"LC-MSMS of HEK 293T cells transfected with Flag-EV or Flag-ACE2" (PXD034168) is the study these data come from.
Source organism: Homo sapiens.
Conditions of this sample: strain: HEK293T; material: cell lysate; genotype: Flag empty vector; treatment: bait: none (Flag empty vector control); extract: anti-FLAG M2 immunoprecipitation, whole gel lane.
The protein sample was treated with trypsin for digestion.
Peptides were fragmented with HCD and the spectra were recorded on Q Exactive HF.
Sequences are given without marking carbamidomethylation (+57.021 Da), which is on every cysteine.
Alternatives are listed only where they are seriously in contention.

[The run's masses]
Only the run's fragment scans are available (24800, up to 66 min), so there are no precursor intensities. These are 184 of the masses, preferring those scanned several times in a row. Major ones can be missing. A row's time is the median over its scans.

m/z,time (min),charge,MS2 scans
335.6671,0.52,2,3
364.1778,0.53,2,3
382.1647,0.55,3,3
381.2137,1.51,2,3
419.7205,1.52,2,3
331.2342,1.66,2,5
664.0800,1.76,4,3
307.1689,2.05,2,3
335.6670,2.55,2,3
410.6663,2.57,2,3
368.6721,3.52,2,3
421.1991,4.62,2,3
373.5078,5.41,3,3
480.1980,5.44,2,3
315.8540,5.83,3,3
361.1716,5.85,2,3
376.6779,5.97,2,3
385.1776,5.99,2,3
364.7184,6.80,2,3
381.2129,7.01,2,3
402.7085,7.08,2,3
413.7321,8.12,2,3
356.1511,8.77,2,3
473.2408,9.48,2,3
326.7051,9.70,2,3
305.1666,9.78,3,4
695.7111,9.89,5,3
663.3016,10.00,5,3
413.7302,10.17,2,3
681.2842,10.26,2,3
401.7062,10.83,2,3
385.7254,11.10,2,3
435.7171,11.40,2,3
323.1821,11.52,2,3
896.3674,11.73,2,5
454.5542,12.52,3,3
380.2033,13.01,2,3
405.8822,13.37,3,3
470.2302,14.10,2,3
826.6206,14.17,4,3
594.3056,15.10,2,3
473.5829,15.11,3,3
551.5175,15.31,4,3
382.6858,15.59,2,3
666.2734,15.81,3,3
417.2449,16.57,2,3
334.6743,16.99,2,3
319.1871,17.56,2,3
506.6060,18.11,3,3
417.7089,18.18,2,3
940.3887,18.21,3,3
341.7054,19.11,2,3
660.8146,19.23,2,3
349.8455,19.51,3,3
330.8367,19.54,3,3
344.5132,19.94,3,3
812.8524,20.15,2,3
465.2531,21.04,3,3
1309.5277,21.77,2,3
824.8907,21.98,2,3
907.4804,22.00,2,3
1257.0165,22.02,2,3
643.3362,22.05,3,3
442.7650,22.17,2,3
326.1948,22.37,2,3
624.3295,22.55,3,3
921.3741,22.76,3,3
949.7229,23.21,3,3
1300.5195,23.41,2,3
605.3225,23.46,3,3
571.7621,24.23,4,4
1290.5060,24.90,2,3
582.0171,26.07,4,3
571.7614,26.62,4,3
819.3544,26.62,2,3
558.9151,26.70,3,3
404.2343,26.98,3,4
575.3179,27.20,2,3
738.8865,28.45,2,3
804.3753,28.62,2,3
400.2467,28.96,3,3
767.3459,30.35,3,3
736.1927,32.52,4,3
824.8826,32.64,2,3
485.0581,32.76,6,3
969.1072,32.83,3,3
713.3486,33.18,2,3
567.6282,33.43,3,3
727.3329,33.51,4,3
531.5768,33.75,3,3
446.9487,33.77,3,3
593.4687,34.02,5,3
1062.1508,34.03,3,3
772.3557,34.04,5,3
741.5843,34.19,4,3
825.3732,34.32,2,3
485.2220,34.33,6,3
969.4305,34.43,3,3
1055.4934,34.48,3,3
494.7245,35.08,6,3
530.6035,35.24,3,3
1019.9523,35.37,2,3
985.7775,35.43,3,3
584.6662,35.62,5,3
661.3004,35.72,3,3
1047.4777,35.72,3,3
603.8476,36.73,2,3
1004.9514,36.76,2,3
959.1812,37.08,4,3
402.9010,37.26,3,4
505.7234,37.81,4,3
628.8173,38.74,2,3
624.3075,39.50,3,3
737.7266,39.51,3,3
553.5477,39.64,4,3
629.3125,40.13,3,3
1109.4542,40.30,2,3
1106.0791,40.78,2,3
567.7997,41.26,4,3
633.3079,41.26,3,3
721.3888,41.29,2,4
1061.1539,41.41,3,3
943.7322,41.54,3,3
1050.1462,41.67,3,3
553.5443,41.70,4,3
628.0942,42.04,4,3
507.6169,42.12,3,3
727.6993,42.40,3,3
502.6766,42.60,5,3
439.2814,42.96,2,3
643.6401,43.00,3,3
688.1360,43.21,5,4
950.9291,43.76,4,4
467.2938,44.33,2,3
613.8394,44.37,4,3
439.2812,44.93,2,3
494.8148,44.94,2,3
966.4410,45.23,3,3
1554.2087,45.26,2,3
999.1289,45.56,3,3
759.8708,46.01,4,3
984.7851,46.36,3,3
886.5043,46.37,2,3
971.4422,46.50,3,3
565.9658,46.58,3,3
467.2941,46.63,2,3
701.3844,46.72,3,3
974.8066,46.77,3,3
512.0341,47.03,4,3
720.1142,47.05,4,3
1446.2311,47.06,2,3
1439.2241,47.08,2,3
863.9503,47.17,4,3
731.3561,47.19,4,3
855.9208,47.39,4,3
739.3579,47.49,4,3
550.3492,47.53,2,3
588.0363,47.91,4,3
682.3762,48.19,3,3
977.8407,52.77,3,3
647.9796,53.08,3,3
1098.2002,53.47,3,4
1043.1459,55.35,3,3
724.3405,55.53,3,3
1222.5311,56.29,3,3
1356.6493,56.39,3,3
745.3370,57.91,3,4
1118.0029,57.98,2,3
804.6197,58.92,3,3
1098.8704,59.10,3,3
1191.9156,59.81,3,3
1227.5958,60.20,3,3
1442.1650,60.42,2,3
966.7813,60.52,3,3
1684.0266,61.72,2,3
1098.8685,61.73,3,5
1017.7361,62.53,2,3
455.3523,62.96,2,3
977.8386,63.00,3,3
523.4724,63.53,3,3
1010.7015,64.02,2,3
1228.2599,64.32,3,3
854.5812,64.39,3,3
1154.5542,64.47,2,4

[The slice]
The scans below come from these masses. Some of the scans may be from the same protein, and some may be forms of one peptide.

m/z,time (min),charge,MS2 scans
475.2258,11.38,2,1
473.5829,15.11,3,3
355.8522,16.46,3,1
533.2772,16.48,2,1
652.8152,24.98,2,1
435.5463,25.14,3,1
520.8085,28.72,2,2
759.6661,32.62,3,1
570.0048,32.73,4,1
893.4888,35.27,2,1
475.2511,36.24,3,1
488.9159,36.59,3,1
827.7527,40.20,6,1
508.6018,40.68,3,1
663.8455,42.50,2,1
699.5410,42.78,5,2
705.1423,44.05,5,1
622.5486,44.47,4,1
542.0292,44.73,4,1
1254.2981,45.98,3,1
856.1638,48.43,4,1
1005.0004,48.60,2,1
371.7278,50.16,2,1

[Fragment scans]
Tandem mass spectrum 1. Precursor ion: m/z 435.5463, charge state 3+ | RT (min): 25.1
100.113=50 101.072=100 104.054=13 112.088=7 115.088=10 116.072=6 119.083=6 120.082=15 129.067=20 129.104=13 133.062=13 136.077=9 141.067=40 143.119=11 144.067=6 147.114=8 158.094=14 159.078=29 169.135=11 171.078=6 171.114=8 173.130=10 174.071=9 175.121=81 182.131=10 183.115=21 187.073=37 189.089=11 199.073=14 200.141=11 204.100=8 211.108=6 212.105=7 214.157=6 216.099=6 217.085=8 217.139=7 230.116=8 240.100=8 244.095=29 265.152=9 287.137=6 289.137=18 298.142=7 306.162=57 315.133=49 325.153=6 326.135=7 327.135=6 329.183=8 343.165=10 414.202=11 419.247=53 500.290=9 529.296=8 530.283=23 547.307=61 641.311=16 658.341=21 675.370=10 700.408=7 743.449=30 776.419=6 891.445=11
Leading candidate: ADQVDTQQLMR
Chance of being right: 99%
From: EH domain-containing protein 4 (EHD4, Q9H223)
Interpreted peaks:
101.072: imm. Q
104.054: imm. M
112.088: imm. R-NH3
158.094: y1-NH3
159.078: a2
175.121: y1
187.073: b2
189.089: internal DT-CO
199.073: internal DT-H2O
212.105: internal TQ-H2O
216.099: internal DQ-CO
217.085: internal DT
230.116: internal TQ
244.095: internal DQ
287.137: a3
289.137: y2-NH3
306.162: y2
315.133: b3
343.165: internal DQV
414.202: b4
419.247: y3
529.296: y4-H2O
530.283: y4-NH3
547.307: y4
658.341: y5-NH3
675.370: y5
776.419: y6
891.445: y7

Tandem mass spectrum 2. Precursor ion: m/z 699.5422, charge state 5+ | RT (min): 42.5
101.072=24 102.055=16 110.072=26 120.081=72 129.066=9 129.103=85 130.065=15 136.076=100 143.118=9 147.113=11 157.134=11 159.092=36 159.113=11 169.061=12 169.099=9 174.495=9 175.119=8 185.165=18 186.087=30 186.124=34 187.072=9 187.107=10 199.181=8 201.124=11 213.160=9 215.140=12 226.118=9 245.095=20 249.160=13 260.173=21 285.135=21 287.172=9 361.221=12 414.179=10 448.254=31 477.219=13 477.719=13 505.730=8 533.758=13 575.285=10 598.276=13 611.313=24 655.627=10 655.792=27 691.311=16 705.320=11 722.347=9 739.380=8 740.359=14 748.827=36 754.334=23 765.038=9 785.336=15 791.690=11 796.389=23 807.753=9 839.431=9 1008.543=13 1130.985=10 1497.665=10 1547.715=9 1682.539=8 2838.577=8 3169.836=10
Leading candidate: FHEFHSPALEDADFDNKPMVLLVGQYSTGKT
Chance of being right: 90%
From: EH domain-containing protein 3 (EHD3, Q9NZN3) (or a close relative)
Interpreted peaks:
101.072: imm. Q
102.055: y1-H2O
110.072: imm. H
120.081: imm. F
136.076: imm. Y
285.135: b2
287.172: y3-H2O
414.179: b3
477.219: b8²⁺
477.719: b8²⁺ M+1
533.758: b9²⁺
598.276: b10²⁺
655.792: b11²⁺
691.311: b12²⁺
748.827: b13²⁺
785.336: b6

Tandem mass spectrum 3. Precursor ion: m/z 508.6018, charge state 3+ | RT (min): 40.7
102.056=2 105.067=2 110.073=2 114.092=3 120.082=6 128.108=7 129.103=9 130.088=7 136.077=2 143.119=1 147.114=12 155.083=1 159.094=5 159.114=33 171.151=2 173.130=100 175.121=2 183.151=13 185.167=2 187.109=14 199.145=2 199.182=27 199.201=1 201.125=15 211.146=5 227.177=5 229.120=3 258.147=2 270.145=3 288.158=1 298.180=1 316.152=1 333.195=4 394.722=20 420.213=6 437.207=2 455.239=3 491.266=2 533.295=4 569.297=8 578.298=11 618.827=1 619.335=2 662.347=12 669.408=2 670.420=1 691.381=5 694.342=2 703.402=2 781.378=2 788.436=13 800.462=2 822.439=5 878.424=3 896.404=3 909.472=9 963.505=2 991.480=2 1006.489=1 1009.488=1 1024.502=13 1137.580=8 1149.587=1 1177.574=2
Leading candidate: unidentified

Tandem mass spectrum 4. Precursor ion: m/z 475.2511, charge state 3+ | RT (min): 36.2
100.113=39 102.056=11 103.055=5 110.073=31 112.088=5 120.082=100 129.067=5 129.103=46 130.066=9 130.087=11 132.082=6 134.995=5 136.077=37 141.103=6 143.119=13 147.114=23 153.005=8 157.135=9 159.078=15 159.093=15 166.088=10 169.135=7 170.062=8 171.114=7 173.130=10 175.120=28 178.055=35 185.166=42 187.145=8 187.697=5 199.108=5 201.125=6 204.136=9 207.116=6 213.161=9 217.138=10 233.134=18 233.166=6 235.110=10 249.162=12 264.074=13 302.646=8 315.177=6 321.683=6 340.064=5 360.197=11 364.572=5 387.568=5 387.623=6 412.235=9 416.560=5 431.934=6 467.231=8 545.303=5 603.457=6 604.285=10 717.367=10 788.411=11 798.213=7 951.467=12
Leading candidate: LVM[Oxidation]LYALHYER
Chance of being right: 99%
From: Vacuolar protein sorting-associated protein 45 (VPS45, Q9NRW7)
Interpreted peaks:
102.056: imm. E
110.073: imm. H
112.088: imm. R-NH3
136.077: imm. Y
175.120: y1
185.166: a2
213.161: b2
302.646: y4²⁺
360.197: b3
467.231: y3
604.285: y4
717.367: y5
788.411: y6
951.467: y7

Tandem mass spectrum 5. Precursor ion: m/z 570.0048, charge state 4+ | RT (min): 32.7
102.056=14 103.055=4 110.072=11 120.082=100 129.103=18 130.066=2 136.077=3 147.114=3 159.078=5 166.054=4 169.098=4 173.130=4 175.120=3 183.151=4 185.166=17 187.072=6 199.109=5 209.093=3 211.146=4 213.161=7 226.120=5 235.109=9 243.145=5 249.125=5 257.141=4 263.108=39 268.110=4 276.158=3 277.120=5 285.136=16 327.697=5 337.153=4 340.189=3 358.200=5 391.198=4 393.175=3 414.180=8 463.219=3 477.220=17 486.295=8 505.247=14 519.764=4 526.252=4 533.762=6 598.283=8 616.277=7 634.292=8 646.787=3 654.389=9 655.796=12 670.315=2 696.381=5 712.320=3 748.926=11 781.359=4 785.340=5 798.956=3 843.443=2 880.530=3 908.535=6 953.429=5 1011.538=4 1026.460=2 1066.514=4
Leading candidate: FHEFHSPALEDADFENKPM[Oxidation]
Chance of being right: 99%
From: EH domain-containing protein 4 (EHD4, Q9H223)
Interpreted peaks:
102.056: imm. E
110.072: imm. H
120.082: imm. F
159.078: internal DA-CO
166.054: y1
169.098: internal PA
187.072: internal DA
199.109: y2-CH4SO
243.145: internal NK
249.125: internal EF-CO
257.141: a2
263.108: y2
277.120: internal EF
285.136: b2
393.175: b6²⁺
414.180: b3
477.220: b8²⁺
505.247: y4
526.252: internal PALED
533.762: b9²⁺
598.283: b10²⁺
616.277: y5-H2O
634.292: y5
646.787: b11-H2O²⁺
655.796: b11²⁺
781.359: y6
785.340: b6
953.429: b8
1066.514: b9

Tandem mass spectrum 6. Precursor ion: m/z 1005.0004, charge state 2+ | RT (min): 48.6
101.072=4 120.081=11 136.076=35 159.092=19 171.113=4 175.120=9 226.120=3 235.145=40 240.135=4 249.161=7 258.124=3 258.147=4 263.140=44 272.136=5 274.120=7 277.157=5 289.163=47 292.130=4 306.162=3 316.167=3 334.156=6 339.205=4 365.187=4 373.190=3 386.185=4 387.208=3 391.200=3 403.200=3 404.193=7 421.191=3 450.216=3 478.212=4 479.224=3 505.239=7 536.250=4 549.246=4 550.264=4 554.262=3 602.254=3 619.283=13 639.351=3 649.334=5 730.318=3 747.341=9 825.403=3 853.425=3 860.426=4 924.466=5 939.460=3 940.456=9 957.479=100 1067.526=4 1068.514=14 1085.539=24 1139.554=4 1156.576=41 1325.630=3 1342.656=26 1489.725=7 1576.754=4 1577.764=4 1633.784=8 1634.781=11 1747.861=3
Leading candidate: VYIGSFWAQPLQNTDNR
Chance of being right: 99%
From: EH domain-containing protein 4 (EHD4, Q9H223)
Interpreted peaks:
101.072: imm. Q
120.081: imm. F
136.076: imm. Y
159.092: imm. W
171.113: internal IG
175.120: y1
226.120: internal QP
235.145: a2
240.135: internal IGS-H2O
249.161: internal YI-CO
258.124: internal WA
258.147: internal IGS
263.140: b2
272.136: y2-NH3
274.120: internal GSF-H2O
277.157: internal YI
289.163: y2
292.130: internal GSF
306.162: internal FW-CO
334.156: internal FW
339.205: internal QPL
386.185: internal WAQ
404.193: y3
421.191: internal SFW
478.212: internal GSFW
505.239: y4
602.254: y5-NH3
619.283: y5
649.334: b6-H2O
730.318: y6-NH3
747.341: y6
853.425: b7
860.426: y7
924.466: b8
939.460: y8-H2O
940.456: y8-NH3
957.479: y8
1067.526: y9-H2O
1068.514: y9-NH3
1085.539: y9
1139.554: y10-NH3
1156.576: y10
1325.630: y11-NH3
1342.656: y11
1489.725: y12
1576.754: y13
1577.764: y13 M+1
1633.784: y14
1634.781: y14 M+1

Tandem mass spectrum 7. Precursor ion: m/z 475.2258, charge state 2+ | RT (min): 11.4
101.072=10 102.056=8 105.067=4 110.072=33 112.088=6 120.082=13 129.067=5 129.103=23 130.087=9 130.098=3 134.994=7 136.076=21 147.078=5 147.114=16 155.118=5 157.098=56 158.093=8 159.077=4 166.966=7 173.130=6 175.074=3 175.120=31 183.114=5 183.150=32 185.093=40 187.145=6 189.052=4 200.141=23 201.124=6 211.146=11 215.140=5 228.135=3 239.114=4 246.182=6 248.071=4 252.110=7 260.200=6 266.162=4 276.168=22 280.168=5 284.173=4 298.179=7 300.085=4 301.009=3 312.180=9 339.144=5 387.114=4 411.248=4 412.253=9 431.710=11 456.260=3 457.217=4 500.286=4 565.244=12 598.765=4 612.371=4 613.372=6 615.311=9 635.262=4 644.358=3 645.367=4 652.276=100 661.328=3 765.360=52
Leading candidate: SPISCETR
Chance of being right: 98%
Interpreted peaks:
102.056: imm. E
112.088: imm. R-NH3
157.098: a2
158.093: y1-NH3
173.130: internal IS-CO
175.120: y1
183.114: internal IS-H2O
183.150: internal PI-CO
185.093: b2
201.124: internal IS
211.146: internal PI
248.071: internal SC
276.168: y2
280.168: b3-H2O
298.179: b3
431.710: y7²⁺
565.244: y4
652.276: y5
765.360: y6

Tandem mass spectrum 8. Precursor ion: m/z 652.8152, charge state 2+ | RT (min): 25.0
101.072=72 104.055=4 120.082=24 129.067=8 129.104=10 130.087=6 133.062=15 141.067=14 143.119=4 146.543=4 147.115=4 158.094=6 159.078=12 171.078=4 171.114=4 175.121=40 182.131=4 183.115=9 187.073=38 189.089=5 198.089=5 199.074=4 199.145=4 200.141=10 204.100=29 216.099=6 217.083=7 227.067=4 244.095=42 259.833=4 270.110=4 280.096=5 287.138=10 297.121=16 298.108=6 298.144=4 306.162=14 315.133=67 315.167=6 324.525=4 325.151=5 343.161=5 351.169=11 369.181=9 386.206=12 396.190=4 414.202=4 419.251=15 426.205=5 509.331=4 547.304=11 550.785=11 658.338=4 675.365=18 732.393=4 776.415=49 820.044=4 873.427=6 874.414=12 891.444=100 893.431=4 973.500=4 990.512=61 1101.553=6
The same neutral mass as scan 1, in a different charge state and at about the same time. The peaks in common include scan 1's b4, y1, y2, y3, y4, y5, y6 and y7.
Leading candidate: ADQVDTQQLMR
Chance of being right: 99%
From: EH domain-containing protein 4 (EHD4, Q9H223)
Interpreted peaks:
101.072: imm. Q
104.055: imm. M
158.094: y1-NH3
159.078: a2
175.121: y1
187.073: b2
189.089: internal DT-CO
199.074: internal DT-H2O
216.099: internal DQ-CO
217.083: internal DT
244.095: internal DQ
287.138: a3
297.121: b3-H2O
298.108: b3-NH3
306.162: y2
315.133: b3
386.206: a4
396.190: b4-H2O
414.202: b4
419.251: y3
547.304: y4
550.785: y9-H2O²⁺
658.338: y5-NH3
675.365: y5
776.415: y6
873.427: y7-H2O
874.414: y7-NH3
891.444: y7
990.512: y8
1101.553: y9-NH3

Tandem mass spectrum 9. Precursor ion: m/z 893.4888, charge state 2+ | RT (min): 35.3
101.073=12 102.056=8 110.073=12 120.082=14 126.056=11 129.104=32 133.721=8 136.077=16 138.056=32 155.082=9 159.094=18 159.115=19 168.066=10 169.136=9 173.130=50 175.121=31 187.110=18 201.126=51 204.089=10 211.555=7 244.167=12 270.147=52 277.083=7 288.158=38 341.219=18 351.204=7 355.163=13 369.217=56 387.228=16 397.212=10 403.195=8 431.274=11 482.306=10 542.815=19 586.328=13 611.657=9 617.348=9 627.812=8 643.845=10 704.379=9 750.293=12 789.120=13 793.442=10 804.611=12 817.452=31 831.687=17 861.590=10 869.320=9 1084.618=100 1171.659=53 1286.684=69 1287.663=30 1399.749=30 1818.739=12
Leading candidate: SISVIDSPGILSGEKQR
Chance of being right: 99%
From: EH domain-containing protein 4 (EHD4, Q9H223)
Interpreted peaks:
101.073: imm. Q
102.056: imm. E
155.082: internal PG
159.115: internal SV-CO
173.130: a2
175.121: y1
187.110: internal SV
201.126: b2
270.147: b3-H2O
288.158: b3
369.217: b4-H2O
387.228: b4
431.274: y3
482.306: b5-H2O
542.815: y10²⁺
586.328: y11²⁺
617.348: y5
643.845: y12²⁺
704.379: y6
793.442: y15²⁺
817.452: y7
1084.618: y10
1171.659: y11
1286.684: y12
1399.749: y13

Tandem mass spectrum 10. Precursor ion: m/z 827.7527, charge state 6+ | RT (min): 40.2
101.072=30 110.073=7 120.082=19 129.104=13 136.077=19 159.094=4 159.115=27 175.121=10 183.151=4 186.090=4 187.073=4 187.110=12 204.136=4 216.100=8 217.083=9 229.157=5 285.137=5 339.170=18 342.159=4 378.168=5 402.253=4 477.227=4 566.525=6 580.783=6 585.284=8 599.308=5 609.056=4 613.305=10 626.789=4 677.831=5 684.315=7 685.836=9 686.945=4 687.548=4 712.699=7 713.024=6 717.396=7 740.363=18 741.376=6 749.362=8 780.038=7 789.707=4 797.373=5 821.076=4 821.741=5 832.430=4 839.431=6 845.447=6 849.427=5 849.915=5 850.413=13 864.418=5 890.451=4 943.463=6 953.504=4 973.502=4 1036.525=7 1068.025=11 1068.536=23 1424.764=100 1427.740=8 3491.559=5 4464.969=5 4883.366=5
Leading candidate: unidentified

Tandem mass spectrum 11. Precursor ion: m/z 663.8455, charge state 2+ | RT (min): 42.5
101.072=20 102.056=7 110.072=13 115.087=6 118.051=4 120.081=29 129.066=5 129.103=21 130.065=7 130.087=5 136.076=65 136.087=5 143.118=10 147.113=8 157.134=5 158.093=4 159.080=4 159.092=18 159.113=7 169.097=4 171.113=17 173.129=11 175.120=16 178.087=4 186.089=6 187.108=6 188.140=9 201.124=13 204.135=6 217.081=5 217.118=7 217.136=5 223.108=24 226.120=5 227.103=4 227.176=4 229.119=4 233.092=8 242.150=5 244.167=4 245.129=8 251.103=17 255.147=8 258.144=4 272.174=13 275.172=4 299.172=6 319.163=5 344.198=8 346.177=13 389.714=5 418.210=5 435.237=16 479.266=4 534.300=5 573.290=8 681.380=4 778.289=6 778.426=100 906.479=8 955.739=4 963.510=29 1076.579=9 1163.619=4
Leading candidate: unassigned

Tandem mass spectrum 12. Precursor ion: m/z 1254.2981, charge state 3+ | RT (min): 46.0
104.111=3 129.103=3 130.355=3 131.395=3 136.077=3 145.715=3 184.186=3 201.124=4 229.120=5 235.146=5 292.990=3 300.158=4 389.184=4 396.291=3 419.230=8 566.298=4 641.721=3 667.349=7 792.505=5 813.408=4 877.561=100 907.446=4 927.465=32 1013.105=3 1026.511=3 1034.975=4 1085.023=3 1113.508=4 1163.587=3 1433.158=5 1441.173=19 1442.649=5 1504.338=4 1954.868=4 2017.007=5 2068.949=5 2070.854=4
Leading candidate: no reliable match

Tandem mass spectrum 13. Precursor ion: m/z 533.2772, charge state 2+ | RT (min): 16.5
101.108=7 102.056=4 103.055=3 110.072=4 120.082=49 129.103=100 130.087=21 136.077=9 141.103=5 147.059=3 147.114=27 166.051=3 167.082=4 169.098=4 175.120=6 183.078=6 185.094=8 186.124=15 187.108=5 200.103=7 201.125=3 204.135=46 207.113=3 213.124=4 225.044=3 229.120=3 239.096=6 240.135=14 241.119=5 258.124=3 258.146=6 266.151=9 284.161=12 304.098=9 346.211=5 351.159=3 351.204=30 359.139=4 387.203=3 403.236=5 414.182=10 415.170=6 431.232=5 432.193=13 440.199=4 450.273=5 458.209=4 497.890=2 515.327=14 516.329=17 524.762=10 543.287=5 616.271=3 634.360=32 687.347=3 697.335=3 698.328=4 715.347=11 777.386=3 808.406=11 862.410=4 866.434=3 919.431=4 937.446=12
Leading candidate: KEM[Oxidation]PNVFGK
Chance of being right: 90%
From: EH domain-containing protein 1 (EHD1, Q9H4M9)
Interpreted peaks:
101.108: a1
102.056: imm. E
120.082: imm. F
129.103: y1-H2O
130.087: y1-NH3
147.114: y1
186.124: y2-H2O
187.108: y2-NH3
204.135: y2
240.135: b2-H2O
241.119: b2-NH3
258.146: b2
351.204: y3
359.139: internal M[Oxidation]PN
450.273: y4
458.209: internal M[Oxidation]PNV
524.762: precursor-NH3²⁺
687.347: a6
697.335: b6-H2O
715.347: b6
808.406: y7
862.410: b7
919.431: b8
937.446: y8

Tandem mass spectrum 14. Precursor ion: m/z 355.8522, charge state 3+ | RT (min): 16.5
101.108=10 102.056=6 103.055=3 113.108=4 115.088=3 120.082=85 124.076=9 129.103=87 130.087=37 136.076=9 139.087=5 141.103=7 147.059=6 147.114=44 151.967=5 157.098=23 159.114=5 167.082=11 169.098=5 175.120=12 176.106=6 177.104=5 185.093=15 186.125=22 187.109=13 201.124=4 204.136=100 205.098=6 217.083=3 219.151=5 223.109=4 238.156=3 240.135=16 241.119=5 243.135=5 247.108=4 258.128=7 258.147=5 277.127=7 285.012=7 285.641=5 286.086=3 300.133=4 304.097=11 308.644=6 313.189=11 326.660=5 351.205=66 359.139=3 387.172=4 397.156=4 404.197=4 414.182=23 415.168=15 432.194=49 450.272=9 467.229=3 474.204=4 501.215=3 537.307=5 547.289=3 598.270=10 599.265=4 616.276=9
The same neutral mass as scan 13, at another charge and at about the same time. Shared peaks include scan 13's b2, y1, y2, y3 and y4.
Leading candidate: KEM[Oxidation]PNVFGK
Chance of being right: 99%
From: EH domain-containing protein 1 (EHD1, Q9H4M9)
Interpreted peaks:
101.108: a1
102.056: imm. E
120.082: imm. F
129.103: y1-H2O
130.087: y1-NH3
147.114: y1
176.106: y3²⁺
177.104: internal FG-CO
186.125: y2-H2O
187.109: y2-NH3
204.136: y2
205.098: internal FG
240.135: b2-H2O
241.119: b2-NH3
258.147: b2
300.133: b5-NH3²⁺
308.644: b5²⁺
351.205: y3
359.139: internal M[Oxidation]PN
387.172: b3-H2O
450.272: y4
547.289: y5-NH3
598.270: b5-H2O
616.276: b5

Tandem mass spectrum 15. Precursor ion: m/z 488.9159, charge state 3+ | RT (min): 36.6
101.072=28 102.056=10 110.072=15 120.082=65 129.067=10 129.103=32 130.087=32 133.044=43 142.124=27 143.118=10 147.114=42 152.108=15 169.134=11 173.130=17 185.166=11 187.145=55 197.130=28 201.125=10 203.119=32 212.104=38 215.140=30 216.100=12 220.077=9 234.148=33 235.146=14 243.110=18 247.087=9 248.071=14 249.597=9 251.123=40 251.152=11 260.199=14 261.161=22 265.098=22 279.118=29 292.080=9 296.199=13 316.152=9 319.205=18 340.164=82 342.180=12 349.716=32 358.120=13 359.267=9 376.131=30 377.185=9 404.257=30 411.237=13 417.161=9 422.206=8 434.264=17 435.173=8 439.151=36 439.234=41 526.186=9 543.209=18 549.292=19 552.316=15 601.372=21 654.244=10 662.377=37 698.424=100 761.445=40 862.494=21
Leading candidate: FMCSQLPNQVLK
Chance of being right: 99%
From: EH domain-containing protein 4 (EHD4, Q9H223)
Interpreted peaks:
101.072: imm. Q
120.082: imm. F
129.103: y1-H2O
130.087: y1-NH3
133.044: imm. C(cam)
147.114: y1
251.123: a2
260.199: y2
279.118: b2
340.164: internal PNQ
342.180: internal NQV
349.716: y6²⁺
358.120: internal CSQ-H2O
359.267: y3
376.131: internal CSQ
439.151: b3
439.234: internal PNQV
526.186: b4
552.316: internal PNQVL
601.372: y5
654.244: b5
698.424: y6

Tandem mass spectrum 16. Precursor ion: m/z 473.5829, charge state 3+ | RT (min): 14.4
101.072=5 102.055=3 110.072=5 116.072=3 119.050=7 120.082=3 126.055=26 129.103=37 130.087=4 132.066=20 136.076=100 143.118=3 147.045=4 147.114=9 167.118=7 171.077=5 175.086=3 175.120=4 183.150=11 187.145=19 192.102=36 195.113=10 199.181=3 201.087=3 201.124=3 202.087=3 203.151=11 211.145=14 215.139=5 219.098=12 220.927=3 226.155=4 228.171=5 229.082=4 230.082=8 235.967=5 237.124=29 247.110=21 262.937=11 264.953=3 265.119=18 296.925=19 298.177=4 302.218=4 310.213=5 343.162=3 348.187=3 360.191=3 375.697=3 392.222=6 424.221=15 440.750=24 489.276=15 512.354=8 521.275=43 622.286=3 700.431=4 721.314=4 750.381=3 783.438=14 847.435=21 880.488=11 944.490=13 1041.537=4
Leading candidate: YTIPPPKEQM[Oxidation]AK
Chance of being right: 99%
Interpreted peaks:
101.072: imm. Q
102.055: imm. E
129.103: y1-H2O
130.087: y1-NH3
136.076: imm. Y
147.114: y1
167.118: internal PP-CO
183.150: internal IP-CO
187.145: internal TI-CO
195.113: internal PP
201.124: y2-NH3
211.145: internal IP
215.139: internal TI
226.155: internal PK
237.124: a2
247.110: b2-H2O
265.119: b2
360.191: b3-H2O
375.697: y6²⁺
392.222: y7-CH4SO²⁺
424.221: y7²⁺
489.276: y9-CH4SO²⁺
521.275: y9²⁺
622.286: y5
750.381: y6
783.438: y7-CH4SO
847.435: y7
880.488: y8-CH4SO
944.490: y8
1041.537: y9

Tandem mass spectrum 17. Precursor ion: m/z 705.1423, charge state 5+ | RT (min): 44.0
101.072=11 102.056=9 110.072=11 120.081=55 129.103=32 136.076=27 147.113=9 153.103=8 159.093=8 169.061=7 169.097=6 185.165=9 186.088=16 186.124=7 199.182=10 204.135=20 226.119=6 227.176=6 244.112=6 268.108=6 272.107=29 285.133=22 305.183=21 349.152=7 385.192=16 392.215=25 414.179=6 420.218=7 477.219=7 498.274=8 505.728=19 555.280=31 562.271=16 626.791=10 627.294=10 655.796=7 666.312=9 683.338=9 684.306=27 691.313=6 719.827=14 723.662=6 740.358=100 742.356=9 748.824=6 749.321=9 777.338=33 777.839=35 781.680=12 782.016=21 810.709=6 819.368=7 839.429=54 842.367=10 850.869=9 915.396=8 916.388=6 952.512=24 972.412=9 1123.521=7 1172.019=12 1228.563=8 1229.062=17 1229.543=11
Compared with scan 5, this peptide measures about 1244.69 Da heavier. Recurring here: that scan's b2, b3, b8²⁺ and b11²⁺.
Leading candidate: FHEFHSPALEDADFENKPMILLVGQYSTGKT
Chance of being right: 60%
Runners-up: another sequence or form - 40%
From: EH domain-containing protein 4 (EHD4, Q9H223), if the peptide is right
Interpreted peaks:
101.072: imm. Q
102.056: y1-H2O
110.072: imm. H
120.081: imm. F
136.076: imm. Y
285.133: b2
305.183: y3
414.179: b3
477.219: b8²⁺
655.796: b11²⁺
691.313: b12²⁺
748.824: b13²⁺
749.321: b13²⁺ M+1

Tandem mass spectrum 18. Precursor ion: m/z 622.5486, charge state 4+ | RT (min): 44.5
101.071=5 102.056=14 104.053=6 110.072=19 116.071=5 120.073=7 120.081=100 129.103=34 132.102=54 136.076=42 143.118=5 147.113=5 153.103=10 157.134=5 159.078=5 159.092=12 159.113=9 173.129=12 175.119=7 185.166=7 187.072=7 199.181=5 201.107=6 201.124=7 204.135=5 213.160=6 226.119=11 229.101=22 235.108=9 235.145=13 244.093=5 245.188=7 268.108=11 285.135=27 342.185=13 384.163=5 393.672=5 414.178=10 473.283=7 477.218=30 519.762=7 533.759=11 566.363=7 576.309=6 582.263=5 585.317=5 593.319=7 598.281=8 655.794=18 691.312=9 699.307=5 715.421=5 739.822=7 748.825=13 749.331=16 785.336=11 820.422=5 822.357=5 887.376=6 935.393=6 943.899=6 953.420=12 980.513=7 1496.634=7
Against scan 5, the neutral mass is about 210.18 Da heavier. The peaks in common include scan 5's b2, b3, b6, b8, b8²⁺, b9²⁺, b10²⁺ and b11²⁺. Moved by the same mass: that scan's y2 to 473.283 (y4 here), y4 to 715.421 (y6 here).
Leading candidate: FHEFHSPALEDADFENKPMIL
Chance of being right: 99%
From: EH domain-containing protein 4 (EHD4, Q9H223)
Interpreted peaks:
102.056: imm. E
104.053: imm. M
110.072: imm. H
120.081: imm. F
132.102: y1
159.078: internal DA-CO
187.072: internal DA
201.107: internal PM-CO
229.101: internal PM
244.093: internal EN
245.188: y2
285.135: b2
342.185: internal PMI
384.163: b6-H2O²⁺
414.178: b3
473.283: y4
477.218: b8²⁺
533.759: b9²⁺
598.281: b10²⁺
655.794: b11²⁺
691.312: b12²⁺
715.421: y6
739.822: b13-H2O²⁺
748.825: b13²⁺
749.331: b13²⁺ M+1
785.336: b6
822.357: b14²⁺
935.393: b16-NH3²⁺
943.899: b16²⁺
953.420: b8
1496.634: b13

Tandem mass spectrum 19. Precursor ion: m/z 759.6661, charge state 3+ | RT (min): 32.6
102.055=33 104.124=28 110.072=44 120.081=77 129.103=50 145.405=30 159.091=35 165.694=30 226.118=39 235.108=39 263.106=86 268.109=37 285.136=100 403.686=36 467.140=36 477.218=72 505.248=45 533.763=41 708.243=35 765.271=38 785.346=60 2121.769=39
The same neutral mass as scan 5, at another charge and at about the same time. The peaks in common include that scan's b2, b6, b8²⁺, b9²⁺, y2 and y4.
Leading candidate: FHEFHSPALEDADFENKPM[Oxidation]
Chance of being right: 90%
From: EH domain-containing protein 4 (EHD4, Q9H223)
Interpreted peaks:
102.055: imm. E
110.072: imm. H
120.081: imm. F
263.106: y2
285.136: b2
477.218: b8²⁺
505.248: y4
533.763: b9²⁺
785.346: b6

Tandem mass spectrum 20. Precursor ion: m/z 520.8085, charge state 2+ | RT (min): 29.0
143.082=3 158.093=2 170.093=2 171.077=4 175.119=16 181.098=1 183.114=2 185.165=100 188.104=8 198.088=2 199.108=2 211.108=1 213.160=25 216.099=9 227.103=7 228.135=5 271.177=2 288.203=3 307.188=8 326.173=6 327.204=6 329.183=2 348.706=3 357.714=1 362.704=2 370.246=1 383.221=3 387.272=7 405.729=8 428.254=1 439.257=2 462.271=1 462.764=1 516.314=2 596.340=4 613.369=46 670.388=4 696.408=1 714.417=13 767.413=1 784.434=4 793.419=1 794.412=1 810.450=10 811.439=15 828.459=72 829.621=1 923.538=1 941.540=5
Leading candidate: VINTPEVLR
Chance of being right: 95%
From: EH domain-containing protein 4 (EHD4, Q9H223)
Interpreted peaks:
158.093: y1-NH3
175.119: y1
181.098: internal TP-H2O
185.165: a2
188.104: internal NT-CO
198.088: internal NT-H2O
199.108: internal TP
213.160: b2
216.099: internal NT
227.103: internal PE
228.135: internal IN
271.177: y2-NH3
288.203: y2
307.188: y5²⁺
326.173: internal PEV
327.204: b3
329.183: internal INT
348.706: y6-H2O²⁺
357.714: y6²⁺
370.246: y3-NH3
387.272: y3
405.729: y7-H2O²⁺
428.254: b4
439.257: internal PEVL
462.271: y8-H2O²⁺
462.764: y8-NH3²⁺
516.314: y4
596.340: y5-NH3
613.369: y5
696.408: y6-H2O
714.417: y6
810.450: y7-H2O
811.439: y7-NH3
828.459: y7
923.538: y8-H2O
941.540: y8

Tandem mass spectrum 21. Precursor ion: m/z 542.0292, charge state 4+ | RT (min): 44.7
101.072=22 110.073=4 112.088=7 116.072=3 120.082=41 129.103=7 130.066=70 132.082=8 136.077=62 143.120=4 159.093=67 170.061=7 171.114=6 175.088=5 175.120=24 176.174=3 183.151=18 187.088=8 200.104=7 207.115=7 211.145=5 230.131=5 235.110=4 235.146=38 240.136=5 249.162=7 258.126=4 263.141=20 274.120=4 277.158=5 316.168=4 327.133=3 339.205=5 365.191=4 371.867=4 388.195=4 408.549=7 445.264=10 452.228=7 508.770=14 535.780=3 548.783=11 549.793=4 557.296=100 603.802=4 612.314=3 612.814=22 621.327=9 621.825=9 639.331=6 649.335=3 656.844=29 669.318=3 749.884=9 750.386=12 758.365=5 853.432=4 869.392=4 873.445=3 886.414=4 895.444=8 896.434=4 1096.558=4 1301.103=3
Compared with scan 6, the neutral mass is about 156.10 Da heavier. The peaks in common include scan 6's b2, b7 and y1. Shifted by that mass: that scan's y2 to 445.264 (y3 here).
Leading candidate: VYIGSFWAQPLQNTDNRR
Chance of being right: 99%
From: EH domain-containing protein 4 (EHD4, Q9H223)
Interpreted peaks:
101.072: imm. Q
112.088: imm. R-NH3
120.082: imm. F
136.077: imm. Y
143.120: internal IG-CO
159.093: imm. W
171.114: internal IG
175.120: y1
183.151: internal PL-CO
200.104: internal AQ
207.115: internal SF-CO
211.145: internal PL
230.131: internal WA-CO
235.110: internal SF
235.146: a2
249.162: internal YI-CO
258.126: internal WA
263.141: b2
277.158: internal YI
339.205: internal QPL
371.867: y9³⁺
388.195: y6²⁺
445.264: y3
452.228: y7²⁺
508.770: y8²⁺
548.783: y9-NH3²⁺
557.296: y9²⁺
612.314: y10-H2O²⁺
612.814: y10-NH3²⁺
621.327: y10²⁺
621.825: y10²⁺ M+1
649.335: b6-H2O
656.844: y11²⁺
749.884: y12²⁺
750.386: y12²⁺ M+1
758.365: y6-NH3
853.432: b7
886.414: y7-NH3
895.444: y15²⁺
1096.558: y9-NH3

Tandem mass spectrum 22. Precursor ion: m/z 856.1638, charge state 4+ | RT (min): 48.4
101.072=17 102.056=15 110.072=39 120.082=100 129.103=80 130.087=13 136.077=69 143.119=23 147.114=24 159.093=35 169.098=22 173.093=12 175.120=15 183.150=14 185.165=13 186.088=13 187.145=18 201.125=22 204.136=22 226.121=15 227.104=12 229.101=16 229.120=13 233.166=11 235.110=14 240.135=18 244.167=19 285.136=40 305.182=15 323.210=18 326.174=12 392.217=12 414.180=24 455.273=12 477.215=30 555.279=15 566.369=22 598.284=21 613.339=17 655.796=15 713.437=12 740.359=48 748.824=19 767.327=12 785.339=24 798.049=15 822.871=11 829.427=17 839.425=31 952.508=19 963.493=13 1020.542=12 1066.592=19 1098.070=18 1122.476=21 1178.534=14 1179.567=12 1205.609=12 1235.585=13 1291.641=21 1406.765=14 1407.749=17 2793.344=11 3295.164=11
Against scan 18, the neutral mass is about 934.46 Da heavier. Shared peaks include that scan's b2, b3, b6, b8²⁺, b10²⁺, b11²⁺ and b13²⁺.
Leading candidate: FHEFHSPALEDADFEN[Deamidated]KPMILLVGQYSTGK
Chance of being right: 50%
Runners-up: FHEFHSPALEDADFENKPMILLVGQYSTGK selected as M+1 - 15%; another sequence or form - 35%
A deamidated peptide is hard to tell from a heavier isotope of the unmodified one.
From: EH domain-containing protein 4 (EHD4, Q9H223), if the peptide is right
Interpreted peaks, assuming the first:
101.072: imm. Q
102.056: imm. E
110.072: imm. H
120.082: imm. F
129.103: y1-H2O
130.087: y1-NH3
136.077: imm. Y
147.114: y1
169.098: internal PA
186.088: internal GQ
204.136: y2
229.101: internal PM
285.136: b2
305.182: y3
392.217: y4
414.180: b3
455.273: internal PMIL
477.215: b8²⁺
555.279: y5
598.284: b10²⁺
655.796: b11²⁺
740.359: y7
748.824: b13²⁺
767.327: b6-H2O
785.339: b6
839.425: y8
952.508: y9
963.493: y17²⁺
1122.476: b19²⁺
1235.585: b21²⁺
1406.765: y13

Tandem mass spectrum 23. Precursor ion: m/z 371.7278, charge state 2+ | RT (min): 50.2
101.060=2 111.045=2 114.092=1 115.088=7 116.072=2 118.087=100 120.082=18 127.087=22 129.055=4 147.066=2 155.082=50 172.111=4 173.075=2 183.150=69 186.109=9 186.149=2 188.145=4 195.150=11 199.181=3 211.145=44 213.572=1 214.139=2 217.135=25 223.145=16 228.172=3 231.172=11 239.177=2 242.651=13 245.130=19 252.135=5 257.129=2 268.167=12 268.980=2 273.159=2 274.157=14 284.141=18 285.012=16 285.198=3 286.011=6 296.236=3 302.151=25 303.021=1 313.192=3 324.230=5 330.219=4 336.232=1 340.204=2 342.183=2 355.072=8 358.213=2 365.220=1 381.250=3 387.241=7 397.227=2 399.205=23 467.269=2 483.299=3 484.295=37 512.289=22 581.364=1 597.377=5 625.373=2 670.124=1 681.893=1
Leading candidate: GPFPIIV
Chance of being right: 95%
From: Beta-casein (CSN2, P02666, Bos taurus), a common contaminant
Interpreted peaks:
118.087: y1
120.082: imm. F
127.087: a2
155.082: b2
183.150: internal PI-CO
211.145: internal PI
217.135: internal PF-CO
231.172: y2
245.130: internal PF
274.157: a3
284.141: b3-H2O
302.151: b3
324.230: internal PII
342.183: internal PFP
358.213: internal FPI
399.205: b4
484.295: a5
512.289: b5
597.377: a6
625.373: b6

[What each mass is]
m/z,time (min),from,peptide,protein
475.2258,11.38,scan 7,SPISCETR,-
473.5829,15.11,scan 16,YTIPPPKEQM[Oxidation]AK,-
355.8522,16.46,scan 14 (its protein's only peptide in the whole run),KEM[Oxidation]PNVFGK,EHD1 (rests on one peptide)
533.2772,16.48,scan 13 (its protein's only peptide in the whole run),KEM[Oxidation]PNVFGK,EHD1 (rests on one peptide)
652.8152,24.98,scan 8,ADQVDTQQLMR,EHD4
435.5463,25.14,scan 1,ADQVDTQQLMR,EHD4
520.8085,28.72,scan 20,VINTPEVLR,EHD4
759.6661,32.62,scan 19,FHEFHSPALEDADFENKPM[Oxidation],EHD4
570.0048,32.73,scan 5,FHEFHSPALEDADFENKPM[Oxidation],EHD4
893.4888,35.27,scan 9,SISVIDSPGILSGEKQR,EHD4
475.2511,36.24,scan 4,LVM[Oxidation]LYALHYER,VPS45
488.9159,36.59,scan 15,FMCSQLPNQVLK,EHD4
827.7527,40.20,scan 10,unknown,-
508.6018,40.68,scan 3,unknown,-
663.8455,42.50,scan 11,unknown,-
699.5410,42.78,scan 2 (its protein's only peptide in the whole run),FHEFHSPALEDADFDNKPMVLLVGQYSTGKT,EHD3 (or a close relative) (rests on one peptide)
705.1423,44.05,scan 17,FHEFHSPALEDADFENKPMILLVGQYSTGKT (uncertain),"EHD4, if the peptide is right"
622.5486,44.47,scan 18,FHEFHSPALEDADFENKPMIL,EHD4
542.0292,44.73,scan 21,VYIGSFWAQPLQNTDNRR,EHD4
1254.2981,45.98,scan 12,unknown,-
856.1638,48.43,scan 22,FHEFHSPALEDADFEN[Deamidated]KPMILLVGQYSTGK (uncertain),"EHD4, if the peptide is right"
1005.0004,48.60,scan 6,VYIGSFWAQPLQNTDNR,EHD4
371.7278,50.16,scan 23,GPFPIIV,"CSN2 of Bos taurus, a contaminant"

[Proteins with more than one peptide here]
- Scans 1, 5, 6, 8, 9, 15, 18, 19, 20 and 21: 8 peptides of EH domain-containing protein 4 (EHD4, Q9H223). These scans cover residues 45-65, 139-167, 224-234 and 246-272 of its 541 residues. Scans 17 and 22 may belong here too.